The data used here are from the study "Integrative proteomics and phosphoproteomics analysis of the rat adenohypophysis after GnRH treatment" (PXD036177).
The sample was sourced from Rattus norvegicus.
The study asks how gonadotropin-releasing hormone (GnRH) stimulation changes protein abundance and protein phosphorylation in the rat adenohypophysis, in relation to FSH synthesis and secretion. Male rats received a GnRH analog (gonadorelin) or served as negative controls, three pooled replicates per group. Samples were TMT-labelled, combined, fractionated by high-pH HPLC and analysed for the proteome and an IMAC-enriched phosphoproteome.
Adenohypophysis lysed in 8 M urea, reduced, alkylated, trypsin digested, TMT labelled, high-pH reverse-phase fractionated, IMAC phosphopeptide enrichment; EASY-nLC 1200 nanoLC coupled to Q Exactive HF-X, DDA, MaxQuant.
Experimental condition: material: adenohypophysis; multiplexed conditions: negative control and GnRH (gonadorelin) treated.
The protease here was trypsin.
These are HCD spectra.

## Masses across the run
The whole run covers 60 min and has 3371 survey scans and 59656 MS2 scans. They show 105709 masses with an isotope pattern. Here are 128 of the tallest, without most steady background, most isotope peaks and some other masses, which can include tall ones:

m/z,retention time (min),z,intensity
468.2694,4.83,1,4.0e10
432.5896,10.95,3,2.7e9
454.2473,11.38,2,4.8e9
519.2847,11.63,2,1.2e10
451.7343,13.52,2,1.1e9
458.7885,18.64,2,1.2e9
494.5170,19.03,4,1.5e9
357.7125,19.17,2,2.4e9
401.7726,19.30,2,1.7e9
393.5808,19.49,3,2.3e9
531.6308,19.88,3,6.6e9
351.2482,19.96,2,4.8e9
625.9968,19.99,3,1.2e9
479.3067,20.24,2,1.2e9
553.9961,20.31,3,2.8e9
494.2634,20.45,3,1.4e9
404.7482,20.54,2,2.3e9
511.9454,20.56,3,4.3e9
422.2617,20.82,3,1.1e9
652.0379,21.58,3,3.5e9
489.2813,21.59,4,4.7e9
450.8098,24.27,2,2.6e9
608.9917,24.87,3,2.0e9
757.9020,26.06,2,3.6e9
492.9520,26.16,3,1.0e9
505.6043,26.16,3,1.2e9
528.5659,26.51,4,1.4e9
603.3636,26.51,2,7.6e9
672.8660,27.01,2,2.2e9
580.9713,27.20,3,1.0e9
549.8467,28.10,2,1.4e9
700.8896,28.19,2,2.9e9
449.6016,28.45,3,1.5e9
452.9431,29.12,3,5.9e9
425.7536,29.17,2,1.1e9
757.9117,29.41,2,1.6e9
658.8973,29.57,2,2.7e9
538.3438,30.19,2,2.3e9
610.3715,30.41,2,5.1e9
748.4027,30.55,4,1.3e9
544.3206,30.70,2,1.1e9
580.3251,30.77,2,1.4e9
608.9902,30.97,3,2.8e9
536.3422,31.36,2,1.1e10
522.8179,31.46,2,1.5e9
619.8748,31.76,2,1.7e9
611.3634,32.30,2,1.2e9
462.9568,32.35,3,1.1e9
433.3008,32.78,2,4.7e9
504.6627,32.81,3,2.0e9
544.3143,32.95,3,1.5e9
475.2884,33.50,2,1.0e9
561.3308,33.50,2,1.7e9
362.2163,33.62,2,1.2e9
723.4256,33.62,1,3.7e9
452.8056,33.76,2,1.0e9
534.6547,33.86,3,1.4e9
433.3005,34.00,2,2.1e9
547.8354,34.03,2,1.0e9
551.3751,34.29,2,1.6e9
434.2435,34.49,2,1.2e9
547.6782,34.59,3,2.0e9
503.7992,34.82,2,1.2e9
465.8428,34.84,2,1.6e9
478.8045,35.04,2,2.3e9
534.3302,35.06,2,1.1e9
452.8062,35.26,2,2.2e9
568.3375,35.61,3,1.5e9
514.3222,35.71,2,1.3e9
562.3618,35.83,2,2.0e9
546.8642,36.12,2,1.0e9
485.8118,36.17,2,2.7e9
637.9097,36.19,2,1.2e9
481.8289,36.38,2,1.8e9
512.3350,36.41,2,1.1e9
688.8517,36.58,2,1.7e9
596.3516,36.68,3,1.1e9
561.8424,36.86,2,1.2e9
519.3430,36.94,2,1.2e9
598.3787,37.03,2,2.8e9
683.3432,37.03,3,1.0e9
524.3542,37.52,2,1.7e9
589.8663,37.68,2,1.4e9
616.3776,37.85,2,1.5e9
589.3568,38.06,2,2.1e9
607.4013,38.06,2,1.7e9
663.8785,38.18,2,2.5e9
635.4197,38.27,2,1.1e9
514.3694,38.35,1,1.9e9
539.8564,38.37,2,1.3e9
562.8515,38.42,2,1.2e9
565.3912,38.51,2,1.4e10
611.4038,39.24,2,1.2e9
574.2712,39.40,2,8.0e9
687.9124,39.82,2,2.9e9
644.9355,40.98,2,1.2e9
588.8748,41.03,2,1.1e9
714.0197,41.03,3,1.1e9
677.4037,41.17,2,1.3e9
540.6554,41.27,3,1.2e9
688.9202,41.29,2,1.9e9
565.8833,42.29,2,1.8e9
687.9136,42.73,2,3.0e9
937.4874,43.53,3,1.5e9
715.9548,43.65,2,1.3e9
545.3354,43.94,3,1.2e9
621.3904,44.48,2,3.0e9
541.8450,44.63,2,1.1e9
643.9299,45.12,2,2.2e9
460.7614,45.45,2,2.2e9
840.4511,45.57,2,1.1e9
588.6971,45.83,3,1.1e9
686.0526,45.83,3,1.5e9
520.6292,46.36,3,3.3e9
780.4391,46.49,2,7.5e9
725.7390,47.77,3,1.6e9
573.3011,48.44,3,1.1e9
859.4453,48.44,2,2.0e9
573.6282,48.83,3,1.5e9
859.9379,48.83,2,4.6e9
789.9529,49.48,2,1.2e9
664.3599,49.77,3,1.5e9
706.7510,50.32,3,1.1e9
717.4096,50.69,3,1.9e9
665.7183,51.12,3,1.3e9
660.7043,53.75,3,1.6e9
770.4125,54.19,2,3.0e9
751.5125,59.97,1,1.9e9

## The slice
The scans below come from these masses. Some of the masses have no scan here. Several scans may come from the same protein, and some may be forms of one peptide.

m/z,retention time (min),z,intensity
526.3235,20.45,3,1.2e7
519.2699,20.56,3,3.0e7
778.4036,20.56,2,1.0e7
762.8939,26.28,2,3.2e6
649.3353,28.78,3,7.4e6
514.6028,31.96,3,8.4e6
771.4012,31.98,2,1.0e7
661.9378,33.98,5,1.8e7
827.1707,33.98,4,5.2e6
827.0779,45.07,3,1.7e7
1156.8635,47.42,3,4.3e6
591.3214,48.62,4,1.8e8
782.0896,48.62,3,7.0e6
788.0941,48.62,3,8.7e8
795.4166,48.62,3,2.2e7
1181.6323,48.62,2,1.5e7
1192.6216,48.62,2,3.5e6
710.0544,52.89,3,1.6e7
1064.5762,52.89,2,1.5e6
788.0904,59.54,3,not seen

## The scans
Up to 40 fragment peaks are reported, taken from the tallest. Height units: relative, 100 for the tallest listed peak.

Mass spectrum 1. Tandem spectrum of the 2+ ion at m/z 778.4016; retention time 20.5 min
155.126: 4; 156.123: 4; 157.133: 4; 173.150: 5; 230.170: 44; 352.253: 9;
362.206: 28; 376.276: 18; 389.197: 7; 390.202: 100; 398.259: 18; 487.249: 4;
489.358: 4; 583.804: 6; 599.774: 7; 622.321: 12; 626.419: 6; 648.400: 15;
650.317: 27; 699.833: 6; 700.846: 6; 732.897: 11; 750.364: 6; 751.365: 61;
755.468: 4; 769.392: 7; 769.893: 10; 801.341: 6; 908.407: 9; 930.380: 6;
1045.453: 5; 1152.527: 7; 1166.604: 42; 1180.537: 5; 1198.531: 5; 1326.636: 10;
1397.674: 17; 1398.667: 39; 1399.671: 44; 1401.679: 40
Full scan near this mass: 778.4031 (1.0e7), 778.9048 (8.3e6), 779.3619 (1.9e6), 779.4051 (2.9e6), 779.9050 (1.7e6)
Marked peaks: 376.276 y1 +K(tmt), 489.358 y2 +I, 626.419 y3 +H, 755.468 y4 +E, 1166.604 y7 +PYE(na), 583.804 y7(2+), 390.202 b1 +(tmt)-C(cam), 487.249 b2 +P, 650.317 b3 +Y, 801.341 b4 +E(na), 930.380 b5 +E, 1180.537 b7 +HI, 362.206 a1, 622.321 a3, 1152.527 a7, 769.392 p-H2O(2+), 769.893 p-NH3(2+), 230.170 cleaved tag
Putative peptide: (tmt)-C(cam)PYEEHIK(tmt) and a sodium ion in place of a proton (+21.982 Da), position not fixed by the fragments, probability 90%
Protein: Albumin (Alb, P02770)

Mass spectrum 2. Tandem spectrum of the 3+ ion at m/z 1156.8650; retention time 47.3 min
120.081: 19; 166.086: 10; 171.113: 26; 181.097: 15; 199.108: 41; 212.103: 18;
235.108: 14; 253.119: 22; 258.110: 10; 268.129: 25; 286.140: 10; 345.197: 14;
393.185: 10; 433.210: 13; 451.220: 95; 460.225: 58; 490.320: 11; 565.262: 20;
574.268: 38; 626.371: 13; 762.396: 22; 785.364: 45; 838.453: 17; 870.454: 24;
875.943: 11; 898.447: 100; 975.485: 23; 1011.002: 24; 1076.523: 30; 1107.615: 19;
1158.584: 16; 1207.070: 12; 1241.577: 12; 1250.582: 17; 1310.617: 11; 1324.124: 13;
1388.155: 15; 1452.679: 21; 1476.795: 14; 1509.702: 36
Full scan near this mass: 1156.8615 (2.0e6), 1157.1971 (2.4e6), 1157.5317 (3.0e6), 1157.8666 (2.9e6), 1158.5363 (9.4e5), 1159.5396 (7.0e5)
Marked peaks: 166.086 y1 +F, 253.119 y2 +S, 451.220 y4 +PT, 565.262 y5 +N, 345.197 b1 +(tmt)-D, 460.225 b2 +D, 574.268 b3 +N, 785.364 b5 +PN, 898.447 b6 +L, 762.396 b11(2+), 975.485 b15(2+), 1011.002 b16(2+) +A, 1076.523 b17(2+) +M, 1207.070 b19(2+) +C(cam)T, 1250.582 b20(2+) +S, 1324.124 b21(2+) +F, 235.108 y2-H2O, 433.210 y4-H2O, 1241.577 b20-H2O(2+), 870.454 a6, 171.113 internal-PT-CO, 181.097 internal-PT-H2O, 199.108 internal-PT, 212.103 internal-NP, 258.110 internal-QE, 268.129 internal-PTS-H2O, 286.140 internal-PTS, 120.081 immonium F
Putative peptide: (tmt)-DDNPNLPPFQRPEAEAMC(cam)TSFQENPTSF, probability 99%
Protein: Albumin (Alb, P02770)

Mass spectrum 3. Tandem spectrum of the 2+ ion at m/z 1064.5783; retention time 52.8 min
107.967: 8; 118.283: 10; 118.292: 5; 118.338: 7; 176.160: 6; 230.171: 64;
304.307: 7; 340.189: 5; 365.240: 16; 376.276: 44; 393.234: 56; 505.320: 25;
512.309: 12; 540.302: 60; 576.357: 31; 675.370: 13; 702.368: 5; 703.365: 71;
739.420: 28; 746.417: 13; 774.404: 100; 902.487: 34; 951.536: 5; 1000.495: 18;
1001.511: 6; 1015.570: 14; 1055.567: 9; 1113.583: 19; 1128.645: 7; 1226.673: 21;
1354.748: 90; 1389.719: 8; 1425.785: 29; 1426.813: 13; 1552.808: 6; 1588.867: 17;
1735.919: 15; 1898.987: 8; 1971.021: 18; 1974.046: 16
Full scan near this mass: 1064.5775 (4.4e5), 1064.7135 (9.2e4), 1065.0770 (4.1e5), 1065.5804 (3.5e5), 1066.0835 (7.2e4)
Marked peaks: 376.276 y1 +K(tmt), 505.320 y2 +E, 576.357 y3 +A, 739.420 y4 +Y, 902.487 y5 +Y, 1015.570 y6 +L, 1128.645 y7 +L, 1354.748 y9 +PE, 1425.785 y10 +A, 1588.867 y11 +Y, 1735.919 y12 +F, 393.234 b1 +(tmt)-Y, 540.302 b2 +F, 703.365 b3 +Y, 774.404 b4 +A, 1000.495 b6 +PE, 1113.583 b7 +L, 1226.673 b8 +L, 1389.719 b9 +Y, 1552.808 b10 +Y, 365.240 a1, 512.309 a2, 675.370 a3, 1055.567 p-H2O(2+), 340.189 internal-PEL, 230.171 cleaved tag
Putative peptide: (tmt)-YFYAPELLYYAEK(tmt), probability 99%
Protein: Albumin (Alb, P02770)

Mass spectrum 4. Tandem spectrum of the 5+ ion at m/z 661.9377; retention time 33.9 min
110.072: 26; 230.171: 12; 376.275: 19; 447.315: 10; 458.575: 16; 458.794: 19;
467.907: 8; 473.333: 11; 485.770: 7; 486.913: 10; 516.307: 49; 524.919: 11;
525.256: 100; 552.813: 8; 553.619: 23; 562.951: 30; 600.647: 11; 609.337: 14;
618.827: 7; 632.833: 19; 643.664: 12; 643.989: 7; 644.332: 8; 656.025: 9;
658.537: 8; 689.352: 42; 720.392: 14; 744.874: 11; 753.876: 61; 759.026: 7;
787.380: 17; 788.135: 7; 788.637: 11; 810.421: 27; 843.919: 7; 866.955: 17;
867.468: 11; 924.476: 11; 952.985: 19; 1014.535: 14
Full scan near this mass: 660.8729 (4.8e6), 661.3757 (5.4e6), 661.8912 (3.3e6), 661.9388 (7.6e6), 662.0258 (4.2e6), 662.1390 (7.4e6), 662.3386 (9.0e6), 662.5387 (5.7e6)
Marked peaks: 376.275 y1 +K(tmt), 447.315 y2 +A, 458.794 y6(2+), 516.307 y7(2+) +D, 609.337 y9(2+) +AD, 689.352 y10(2+) +C(cam), 753.876 y11(2+) +E, 810.421 y12(2+) +L, 866.955 y13(2+) +L, 924.476 y14(2+) +D, 952.985 y15(2+) +G, 552.813 b5(2+), 632.833 b6(2+) +C(cam), 467.907 b7(3+) +H, 486.913 b8(3+) +G, 787.380 b9(2+) +D, 525.256 b9(3+), 843.919 b10(2+) +L, 562.951 b10(3+), 600.647 b11(3+) +L, 643.664 b12(3+) +E, 759.026 b15(3+) +C(cam)AD, 744.874 y11-H2O(2+), 658.537 p-NH3(5+), 110.072 immonium H, 230.171 cleaved tag
Putative peptide: (tmt)-IN(deam)K(tmt)EC(cam)C(cam)HGDLLEC(cam)ADDRAELAK(tmt), probability 95%
Protein: Albumin (Alb, P02770)

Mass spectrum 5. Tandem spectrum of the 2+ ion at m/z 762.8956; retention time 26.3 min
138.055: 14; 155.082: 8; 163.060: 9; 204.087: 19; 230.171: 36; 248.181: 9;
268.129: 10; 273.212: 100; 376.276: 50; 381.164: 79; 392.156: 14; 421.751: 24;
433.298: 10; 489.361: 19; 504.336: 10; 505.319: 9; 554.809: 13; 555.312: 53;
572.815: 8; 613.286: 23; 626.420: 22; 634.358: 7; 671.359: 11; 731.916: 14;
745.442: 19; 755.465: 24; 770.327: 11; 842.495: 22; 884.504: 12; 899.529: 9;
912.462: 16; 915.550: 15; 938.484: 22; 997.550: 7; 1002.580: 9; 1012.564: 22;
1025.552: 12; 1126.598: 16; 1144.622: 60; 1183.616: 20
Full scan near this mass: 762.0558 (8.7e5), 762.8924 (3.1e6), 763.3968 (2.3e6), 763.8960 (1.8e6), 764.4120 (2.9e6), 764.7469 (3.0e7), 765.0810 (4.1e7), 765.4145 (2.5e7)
Relative to scan 1, the neutral mass is about 31.01 Da lighter. Recurring here: that scan's y1, y2, y3 and y4. Moved by the same mass: scan 1's b4 to 770.327.
Marked peaks: 376.276 y1 +K(tmt), 489.361 y2 +I, 626.420 y3 +H, 755.465 y4 +E, 884.504 y5 +E, 1144.622 y7 +PY, 572.815 y7(2+), 381.164 b1 +(tmt)-C(triox), 770.327 b4 +PYE, 613.286 a3, 230.171 cleaved tag
Putative peptide: (tmt)-C(triox)PYEEHIK(tmt), probability 90%
Protein: Albumin (Alb, P02770)

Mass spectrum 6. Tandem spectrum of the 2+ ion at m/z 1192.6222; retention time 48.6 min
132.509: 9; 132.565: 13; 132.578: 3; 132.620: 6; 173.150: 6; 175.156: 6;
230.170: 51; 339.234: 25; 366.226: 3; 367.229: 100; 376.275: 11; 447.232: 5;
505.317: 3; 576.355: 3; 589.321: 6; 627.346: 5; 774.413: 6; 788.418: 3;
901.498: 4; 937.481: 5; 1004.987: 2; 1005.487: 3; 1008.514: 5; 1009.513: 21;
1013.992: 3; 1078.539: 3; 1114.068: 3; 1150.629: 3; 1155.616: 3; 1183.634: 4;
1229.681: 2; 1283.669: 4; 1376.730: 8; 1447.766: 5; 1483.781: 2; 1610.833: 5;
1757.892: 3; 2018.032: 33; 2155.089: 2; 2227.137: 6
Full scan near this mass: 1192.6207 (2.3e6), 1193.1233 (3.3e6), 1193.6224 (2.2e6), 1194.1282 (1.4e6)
Marked peaks: none
Putative peptide: unknown

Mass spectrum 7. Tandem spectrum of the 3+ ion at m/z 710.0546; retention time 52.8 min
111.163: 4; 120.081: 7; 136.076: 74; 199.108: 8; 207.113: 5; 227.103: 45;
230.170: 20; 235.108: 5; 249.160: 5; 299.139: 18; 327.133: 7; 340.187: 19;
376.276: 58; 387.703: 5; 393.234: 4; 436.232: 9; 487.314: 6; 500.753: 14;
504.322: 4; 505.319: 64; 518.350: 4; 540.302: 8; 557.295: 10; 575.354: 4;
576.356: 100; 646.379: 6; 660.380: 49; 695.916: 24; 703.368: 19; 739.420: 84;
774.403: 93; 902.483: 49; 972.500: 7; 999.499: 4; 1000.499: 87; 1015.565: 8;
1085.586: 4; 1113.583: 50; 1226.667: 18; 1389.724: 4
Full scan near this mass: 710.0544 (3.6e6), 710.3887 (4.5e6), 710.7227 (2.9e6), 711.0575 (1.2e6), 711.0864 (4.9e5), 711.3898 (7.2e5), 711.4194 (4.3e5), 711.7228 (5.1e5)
Same neutral mass as scan 3, at another charge and at about the same time. Shared peaks include that scan's b8, b9, y1, y2, y3, y4, y5 and y6.
Marked peaks: 376.276 y1 +K(tmt), 505.319 y2 +E, 576.356 y3 +A, 739.420 y4 +Y, 902.483 y5 +Y, 1015.565 y6 +L, 393.234 b1 +(tmt)-Y, 540.302 b2 +F, 703.368 b3 +Y, 774.403 b4 +A, 1000.499 b6 +PE, 1113.583 b7 +L, 1226.667 b8 +L, 1389.724 b9 +Y, 972.500 a6, 1085.586 a7, 199.108 internal-PE-CO, 207.113 internal-YA-CO, 227.103 internal-PE, 235.108 internal-YA, 299.139 internal-YY-CO, 327.133 internal-YY, 340.187 internal-PEL, 120.081 immonium F, 136.076 immonium Y, 230.170 cleaved tag
Putative peptide: (tmt)-YFYAPELLYYAEK(tmt), probability 99%
Protein: Albumin (Alb, P02770)

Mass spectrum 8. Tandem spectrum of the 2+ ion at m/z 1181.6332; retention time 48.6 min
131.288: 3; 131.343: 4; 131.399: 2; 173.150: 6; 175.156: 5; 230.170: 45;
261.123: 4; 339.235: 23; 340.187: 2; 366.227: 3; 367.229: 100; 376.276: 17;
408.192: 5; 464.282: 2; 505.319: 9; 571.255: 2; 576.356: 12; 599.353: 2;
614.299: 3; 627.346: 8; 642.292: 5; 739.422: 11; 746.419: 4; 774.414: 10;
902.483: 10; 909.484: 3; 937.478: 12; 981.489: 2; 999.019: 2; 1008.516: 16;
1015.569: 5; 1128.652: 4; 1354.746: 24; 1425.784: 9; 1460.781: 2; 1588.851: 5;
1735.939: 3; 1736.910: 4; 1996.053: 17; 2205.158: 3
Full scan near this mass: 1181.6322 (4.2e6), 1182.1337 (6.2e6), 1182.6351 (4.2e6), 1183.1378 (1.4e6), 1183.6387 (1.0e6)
Compared with scan 3, the neutral mass is about 234.11 Da heavier. Recurring here: that scan's y3, y4, y5, y6, y7, y9, y10 and y11. Shifted by that mass: that scan's b1 to 627.346 (b3 here), b2 to 774.414 (b4 here), b3 to 937.478 (b5 here), b4 to 1008.516 (b6 here), b8 to 1460.781 (b10 here).
Marked peaks: 376.276 y1 +K(tmt), 505.319 y2 +E, 576.356 y3 +A, 739.422 y4 +Y, 902.483 y5 +Y, 1015.569 y6 +L, 1128.652 y7 +L, 1354.746 y9 +PE, 1425.784 y10 +A, 1588.851 y11 +Y, 367.229 b1 +(tmt)-H, 464.282 b2 +P, 627.346 b3 +Y, 774.414 b4 +F, 937.478 b5 +Y, 1008.516 b6 +A, 1460.781 b10, 339.235 a1, 599.353 a3, 746.419 a4, 909.484 a5, 261.123 internal-PY, 340.187 internal-PEL, 408.192 internal-PYF, 571.255 internal-PYFY, 642.292 internal-PYFYA, 230.170 cleaved tag
Putative peptide: (tmt)-HPYFYAPELLYYAEK(tmt), probability 99%
Protein: Albumin (Alb, P02770)

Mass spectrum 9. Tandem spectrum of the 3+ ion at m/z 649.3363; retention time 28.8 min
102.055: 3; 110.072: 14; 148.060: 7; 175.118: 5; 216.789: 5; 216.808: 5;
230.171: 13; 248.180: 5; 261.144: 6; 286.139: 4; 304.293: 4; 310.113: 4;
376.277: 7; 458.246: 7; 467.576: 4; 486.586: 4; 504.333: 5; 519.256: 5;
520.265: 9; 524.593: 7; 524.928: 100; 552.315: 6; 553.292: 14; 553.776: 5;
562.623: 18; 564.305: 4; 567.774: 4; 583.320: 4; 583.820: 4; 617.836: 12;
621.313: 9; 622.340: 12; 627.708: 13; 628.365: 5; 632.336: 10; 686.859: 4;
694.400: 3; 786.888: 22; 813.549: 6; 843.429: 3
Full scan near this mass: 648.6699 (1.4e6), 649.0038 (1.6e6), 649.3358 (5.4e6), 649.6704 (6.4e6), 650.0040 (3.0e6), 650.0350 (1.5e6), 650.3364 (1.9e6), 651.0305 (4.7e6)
Marked peaks: 148.060 y1 +E, 261.144 y2 +L, 552.315 b5(2+), 632.336 b6(2+) +C(cam), 786.888 b9(2+) +HGD, 843.429 b10(2+) +L, 102.055 immonium E, 110.072 immonium H, 230.171 cleaved tag
Putative peptide: (tmt)-INK(tmt)EC(cam)C(cam)HGDLLE, probability 75%
Protein: Albumin (Alb, P02770), if the peptide is right

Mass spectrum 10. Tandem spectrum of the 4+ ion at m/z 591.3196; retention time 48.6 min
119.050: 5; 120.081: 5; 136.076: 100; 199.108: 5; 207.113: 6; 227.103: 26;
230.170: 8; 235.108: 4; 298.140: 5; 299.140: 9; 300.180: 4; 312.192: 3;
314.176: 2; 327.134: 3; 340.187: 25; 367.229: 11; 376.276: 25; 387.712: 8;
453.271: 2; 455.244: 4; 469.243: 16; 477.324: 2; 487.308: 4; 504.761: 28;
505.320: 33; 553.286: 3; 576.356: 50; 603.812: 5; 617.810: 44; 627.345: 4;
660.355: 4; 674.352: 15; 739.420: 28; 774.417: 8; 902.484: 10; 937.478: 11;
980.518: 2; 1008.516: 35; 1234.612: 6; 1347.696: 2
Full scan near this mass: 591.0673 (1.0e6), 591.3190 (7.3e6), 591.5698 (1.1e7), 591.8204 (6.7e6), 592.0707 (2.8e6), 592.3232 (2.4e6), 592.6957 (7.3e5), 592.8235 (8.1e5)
The same neutral mass as scan 8, in a different charge state and at about the same time. The peaks in common include scan 8's b4, b5, b6, y1, y2, y3, y4 and y5.
Marked peaks: 376.276 y1 +K(tmt), 505.320 y2 +E, 576.356 y3 +A, 739.420 y4 +Y, 902.484 y5 +Y, 367.229 b1 +(tmt)-H, 627.345 b3 +PY, 314.176 b3(2+), 774.417 b4 +F, 387.712 b4(2+), 937.478 b5 +Y, 469.243 b5(2+), 1008.516 b6 +A, 504.761 b6(2+), 553.286 b7(2+) +P, 1234.612 b8 +E, 617.810 b8(2+), 1347.696 b9 +L, 674.352 b9(2+), 487.308 y2-H2O, 980.518 a6, 199.108 internal-PE-CO, 207.113 internal-YA-CO, 227.103 internal-PE, 235.108 internal-YA, 298.140 internal-APE, 299.140 internal-YY-CO, 327.134 internal-YY, 340.187 internal-PEL, 453.271 internal-PELL, 120.081 immonium F, 136.076 immonium Y, 230.170 cleaved tag
Putative peptide: (tmt)-HPYFYAPELLYYAEK(tmt), probability 99%
Protein: Albumin (Alb, P02770)

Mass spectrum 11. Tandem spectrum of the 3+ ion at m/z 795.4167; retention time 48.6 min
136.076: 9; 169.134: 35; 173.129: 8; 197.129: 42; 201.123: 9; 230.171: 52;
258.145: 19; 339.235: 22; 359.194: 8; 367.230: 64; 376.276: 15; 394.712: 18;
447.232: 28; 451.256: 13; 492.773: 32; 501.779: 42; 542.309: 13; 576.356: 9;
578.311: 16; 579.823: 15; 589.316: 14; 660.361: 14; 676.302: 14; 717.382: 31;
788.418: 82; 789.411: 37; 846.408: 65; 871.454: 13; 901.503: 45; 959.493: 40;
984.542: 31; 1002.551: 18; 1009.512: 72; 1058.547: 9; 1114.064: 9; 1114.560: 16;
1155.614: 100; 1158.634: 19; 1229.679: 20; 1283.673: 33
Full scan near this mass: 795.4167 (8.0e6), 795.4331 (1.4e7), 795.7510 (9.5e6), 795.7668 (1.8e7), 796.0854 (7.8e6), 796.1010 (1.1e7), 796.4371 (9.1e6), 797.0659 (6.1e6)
Marked peaks: none
Putative peptide: unassigned

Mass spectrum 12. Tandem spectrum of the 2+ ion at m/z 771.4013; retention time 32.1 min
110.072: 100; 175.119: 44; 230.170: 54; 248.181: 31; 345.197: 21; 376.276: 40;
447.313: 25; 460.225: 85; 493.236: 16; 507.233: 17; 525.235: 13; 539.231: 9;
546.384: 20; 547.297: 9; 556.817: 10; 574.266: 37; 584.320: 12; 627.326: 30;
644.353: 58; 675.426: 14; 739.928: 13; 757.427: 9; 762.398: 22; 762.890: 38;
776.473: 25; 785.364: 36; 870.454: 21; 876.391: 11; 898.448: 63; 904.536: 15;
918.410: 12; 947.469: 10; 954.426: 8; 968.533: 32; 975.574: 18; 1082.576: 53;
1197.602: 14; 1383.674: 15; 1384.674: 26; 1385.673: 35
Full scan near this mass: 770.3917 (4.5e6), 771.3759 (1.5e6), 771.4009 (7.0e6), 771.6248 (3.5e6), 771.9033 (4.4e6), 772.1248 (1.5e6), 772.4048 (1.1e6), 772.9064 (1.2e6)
Relative to scan 2, the neutral mass is about 1926.79 Da lighter. The peaks in common include scan 2's b1, b2, b3, b5 and b6.
Marked peaks: 175.119 y1 +R, 547.297 y4 +PFQ, 644.353 y5 +P, 968.533 y8 +PNL, 1082.576 y9 +N, 1197.602 y10 +D, 345.197 b1 +(tmt)-D, 460.225 b2 +D, 574.266 b3 +N, 785.364 b5 +PN, 898.448 b6 +L, 627.326 y5-NH3, 870.454 a6, 762.398 p-H2O(2+), 762.890 p-NH3(2+), 230.170 cleaved tag
Putative peptide: (tmt)-DDNPNLPPFQR, probability 99%
Protein: Albumin (Alb, P02770)

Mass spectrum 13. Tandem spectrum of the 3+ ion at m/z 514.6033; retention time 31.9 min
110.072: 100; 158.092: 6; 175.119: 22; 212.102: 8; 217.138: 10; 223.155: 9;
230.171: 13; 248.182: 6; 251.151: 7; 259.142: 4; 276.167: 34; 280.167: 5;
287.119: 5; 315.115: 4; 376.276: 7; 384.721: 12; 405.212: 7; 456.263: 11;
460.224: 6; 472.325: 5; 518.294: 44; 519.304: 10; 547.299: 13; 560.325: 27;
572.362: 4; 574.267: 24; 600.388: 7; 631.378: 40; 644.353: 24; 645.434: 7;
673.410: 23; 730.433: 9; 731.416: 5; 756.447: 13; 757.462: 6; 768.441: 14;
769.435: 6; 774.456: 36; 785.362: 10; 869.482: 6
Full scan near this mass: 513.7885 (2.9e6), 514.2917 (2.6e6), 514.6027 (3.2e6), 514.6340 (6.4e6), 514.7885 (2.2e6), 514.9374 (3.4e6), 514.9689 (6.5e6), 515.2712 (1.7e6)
Same neutral mass as scan 12, in a different charge state and at about the same time. Recurring here: that scan's b2, b3, b5, y1, y4 and y5.
Marked peaks: 175.119 y1 +R, 547.299 y4 +PFQ, 644.353 y5 +P, 460.224 b2 +(tmt)-DD, 574.267 b3 +N, 785.362 b5 +PN, 158.092 y1-NH3, 230.171 cleaved tag
Putative peptide: (tmt)-DDNPNLPPFQR, probability 99%
Protein: Albumin (Alb, P02770)

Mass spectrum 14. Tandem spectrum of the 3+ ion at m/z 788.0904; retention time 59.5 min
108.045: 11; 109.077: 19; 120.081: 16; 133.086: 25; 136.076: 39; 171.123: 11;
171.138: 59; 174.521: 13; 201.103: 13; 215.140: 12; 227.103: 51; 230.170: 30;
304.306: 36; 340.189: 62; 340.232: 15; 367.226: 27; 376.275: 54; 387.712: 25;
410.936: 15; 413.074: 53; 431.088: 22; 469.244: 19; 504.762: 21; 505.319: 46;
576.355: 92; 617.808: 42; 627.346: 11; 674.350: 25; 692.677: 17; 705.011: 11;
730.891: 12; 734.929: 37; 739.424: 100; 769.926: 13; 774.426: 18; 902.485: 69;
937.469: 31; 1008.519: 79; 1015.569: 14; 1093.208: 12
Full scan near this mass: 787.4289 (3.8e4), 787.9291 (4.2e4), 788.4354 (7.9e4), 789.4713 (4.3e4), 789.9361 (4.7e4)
Same neutral mass as scan 10, at another charge, but 11 min later. The peaks in common include scan 10's b6(2+), b8(2+), b9(2+), y1, y2, y3, y4 and y5.
Marked peaks: 376.275 y1 +K(tmt), 505.319 y2 +E, 576.355 y3 +A, 739.424 y4 +Y, 902.485 y5 +Y, 1015.569 y6 +L, 367.226 b1 +(tmt)-H, 627.346 b3 +PY, 774.426 b4 +F, 387.712 b4(2+), 937.469 b5 +Y, 469.244 b5(2+), 1008.519 b6 +A, 504.762 b6(2+), 617.808 b8(2+) +PE, 674.350 b9(2+) +L, 730.891 b10(2+) +L, 227.103 internal-PE, 340.189 internal-PEL, 120.081 immonium F, 136.076 immonium Y, 230.170 cleaved tag
Putative peptide: (tmt)-HPYFYAPELLYYAEK(tmt), probability 99%
Protein: Albumin (Alb, P02770)

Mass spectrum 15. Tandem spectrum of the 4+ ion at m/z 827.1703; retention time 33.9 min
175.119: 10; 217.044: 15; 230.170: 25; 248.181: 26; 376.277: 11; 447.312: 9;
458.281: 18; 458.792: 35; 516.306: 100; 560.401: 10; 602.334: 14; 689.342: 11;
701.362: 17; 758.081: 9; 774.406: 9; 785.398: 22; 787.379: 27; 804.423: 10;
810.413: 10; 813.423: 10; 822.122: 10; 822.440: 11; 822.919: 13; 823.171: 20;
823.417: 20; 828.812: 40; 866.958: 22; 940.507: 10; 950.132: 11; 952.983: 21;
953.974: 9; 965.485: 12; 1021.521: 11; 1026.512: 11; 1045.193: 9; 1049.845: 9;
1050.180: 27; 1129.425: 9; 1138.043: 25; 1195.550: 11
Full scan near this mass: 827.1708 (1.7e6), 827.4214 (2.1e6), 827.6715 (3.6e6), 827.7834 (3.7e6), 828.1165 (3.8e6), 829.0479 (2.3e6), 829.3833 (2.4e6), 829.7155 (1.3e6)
The same neutral mass as scan 4, at another charge and at about the same time. Recurring here: that scan's b9(2+), y1, y2, y6(2+), y7(2+), y12(2+), y13(2+) and y15(2+).
Marked peaks: 376.277 y1 +K(tmt), 447.312 y2 +A, 560.401 y3 +L, 458.792 y6(2+) +RAE, 516.306 y7(2+) +D, 810.413 y12(2+), 866.958 y13(2+) +L, 952.983 y15(2+) +GD, 1021.521 y16(2+) +H, 950.132 y20(3+), 458.281 b2 +(tmt)-IN(deam), 701.362 b7(2+), 787.379 b9(2+) +GD, 1138.043 b15(2+), 1195.550 b16(2+) +D, 822.919 p-NH3(4+), 602.334 internal-N(deam)K(tmt)E, 230.170 cleaved tag, 823.171 p-NH3(4+) 13C, 823.417 p-NH3(4+) 13C2
Putative peptide: (tmt)-IN(deam)K(tmt)EC(cam)C(cam)HGDLLEC(cam)ADDRAELAK(tmt), probability 98%
Protein: Albumin (Alb, P02770)

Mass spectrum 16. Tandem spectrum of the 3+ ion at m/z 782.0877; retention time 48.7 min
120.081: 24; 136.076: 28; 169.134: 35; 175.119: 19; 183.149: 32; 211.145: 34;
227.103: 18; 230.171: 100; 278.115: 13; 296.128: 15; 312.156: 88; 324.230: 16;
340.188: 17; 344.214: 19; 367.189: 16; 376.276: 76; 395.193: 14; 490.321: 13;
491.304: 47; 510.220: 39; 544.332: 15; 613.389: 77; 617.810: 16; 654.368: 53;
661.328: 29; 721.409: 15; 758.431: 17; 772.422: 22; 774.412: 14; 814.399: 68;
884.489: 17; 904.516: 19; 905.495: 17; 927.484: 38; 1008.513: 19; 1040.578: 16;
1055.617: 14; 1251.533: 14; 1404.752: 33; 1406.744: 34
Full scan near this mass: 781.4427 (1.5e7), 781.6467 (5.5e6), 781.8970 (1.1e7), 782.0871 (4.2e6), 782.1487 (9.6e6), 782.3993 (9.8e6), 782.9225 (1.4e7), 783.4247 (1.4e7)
Marked peaks: 376.276 y1 +K(tmt), 721.409 y4 +YAE(-h2o), 774.412 b4, 1008.513 b6 +YA, 617.810 b8(2+) +PE, 120.081 immonium F, 136.076 immonium Y, 230.171 cleaved tag
Putative peptide: (tmt)-HPYFYAPELLYYAE(-h2o)K(tmt), probability 40%
Protein: Albumin (Alb, P02770), if the peptide is right

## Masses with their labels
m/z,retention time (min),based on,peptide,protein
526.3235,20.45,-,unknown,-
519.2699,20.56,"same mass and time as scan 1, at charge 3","(tmt)-C(cam)PYEEHIK(tmt), carrying a sodium ion in place of a proton (+21.982 Da) at an undetermined site",Alb
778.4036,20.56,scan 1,"(tmt)-C(cam)PYEEHIK(tmt) and a sodium ion in place of a proton (+21.982 Da), position not fixed by the fragments",Alb
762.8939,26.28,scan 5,(tmt)-C(triox)PYEEHIK(tmt),Alb
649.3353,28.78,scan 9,(tmt)-INK(tmt)EC(cam)C(cam)HGDLLE (uncertain),"Alb, if the peptide is right"
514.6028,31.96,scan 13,(tmt)-DDNPNLPPFQR,Alb
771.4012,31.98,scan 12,(tmt)-DDNPNLPPFQR,Alb
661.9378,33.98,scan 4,(tmt)-IN(deam)K(tmt)EC(cam)C(cam)HGDLLEC(cam)ADDRAELAK(tmt),Alb
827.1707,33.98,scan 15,(tmt)-IN(deam)K(tmt)EC(cam)C(cam)HGDLLEC(cam)ADDRAELAK(tmt),Alb
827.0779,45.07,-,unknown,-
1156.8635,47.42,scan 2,(tmt)-DDNPNLPPFQRPEAEAMC(cam)TSFQENPTSF,Alb
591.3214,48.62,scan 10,(tmt)-HPYFYAPELLYYAEK(tmt),Alb
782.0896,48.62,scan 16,(tmt)-HPYFYAPELLYYAE(-h2o)K(tmt) (only a guess),"Alb, if the peptide is right"
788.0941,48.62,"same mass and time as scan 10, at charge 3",(tmt)-HPYFYAPELLYYAEK(tmt),Alb
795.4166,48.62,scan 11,unknown,-
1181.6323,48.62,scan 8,(tmt)-HPYFYAPELLYYAEK(tmt),Alb
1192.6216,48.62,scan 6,unknown,-
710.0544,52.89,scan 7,(tmt)-YFYAPELLYYAEK(tmt),Alb
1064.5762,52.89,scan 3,(tmt)-YFYAPELLYYAEK(tmt),Alb
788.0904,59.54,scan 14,(tmt)-HPYFYAPELLYYAEK(tmt),Alb

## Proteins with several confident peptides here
- Scans 1, 2, 3, 4, 5, 7, 8, 10, 12, 13, 14 and 15: 6 peptides of Albumin (Alb, P02770). These scans cover residues 58-65, 131-158, 170-184 and 265-286 of its 608 residues. Scans 9 and 16 may belong here too.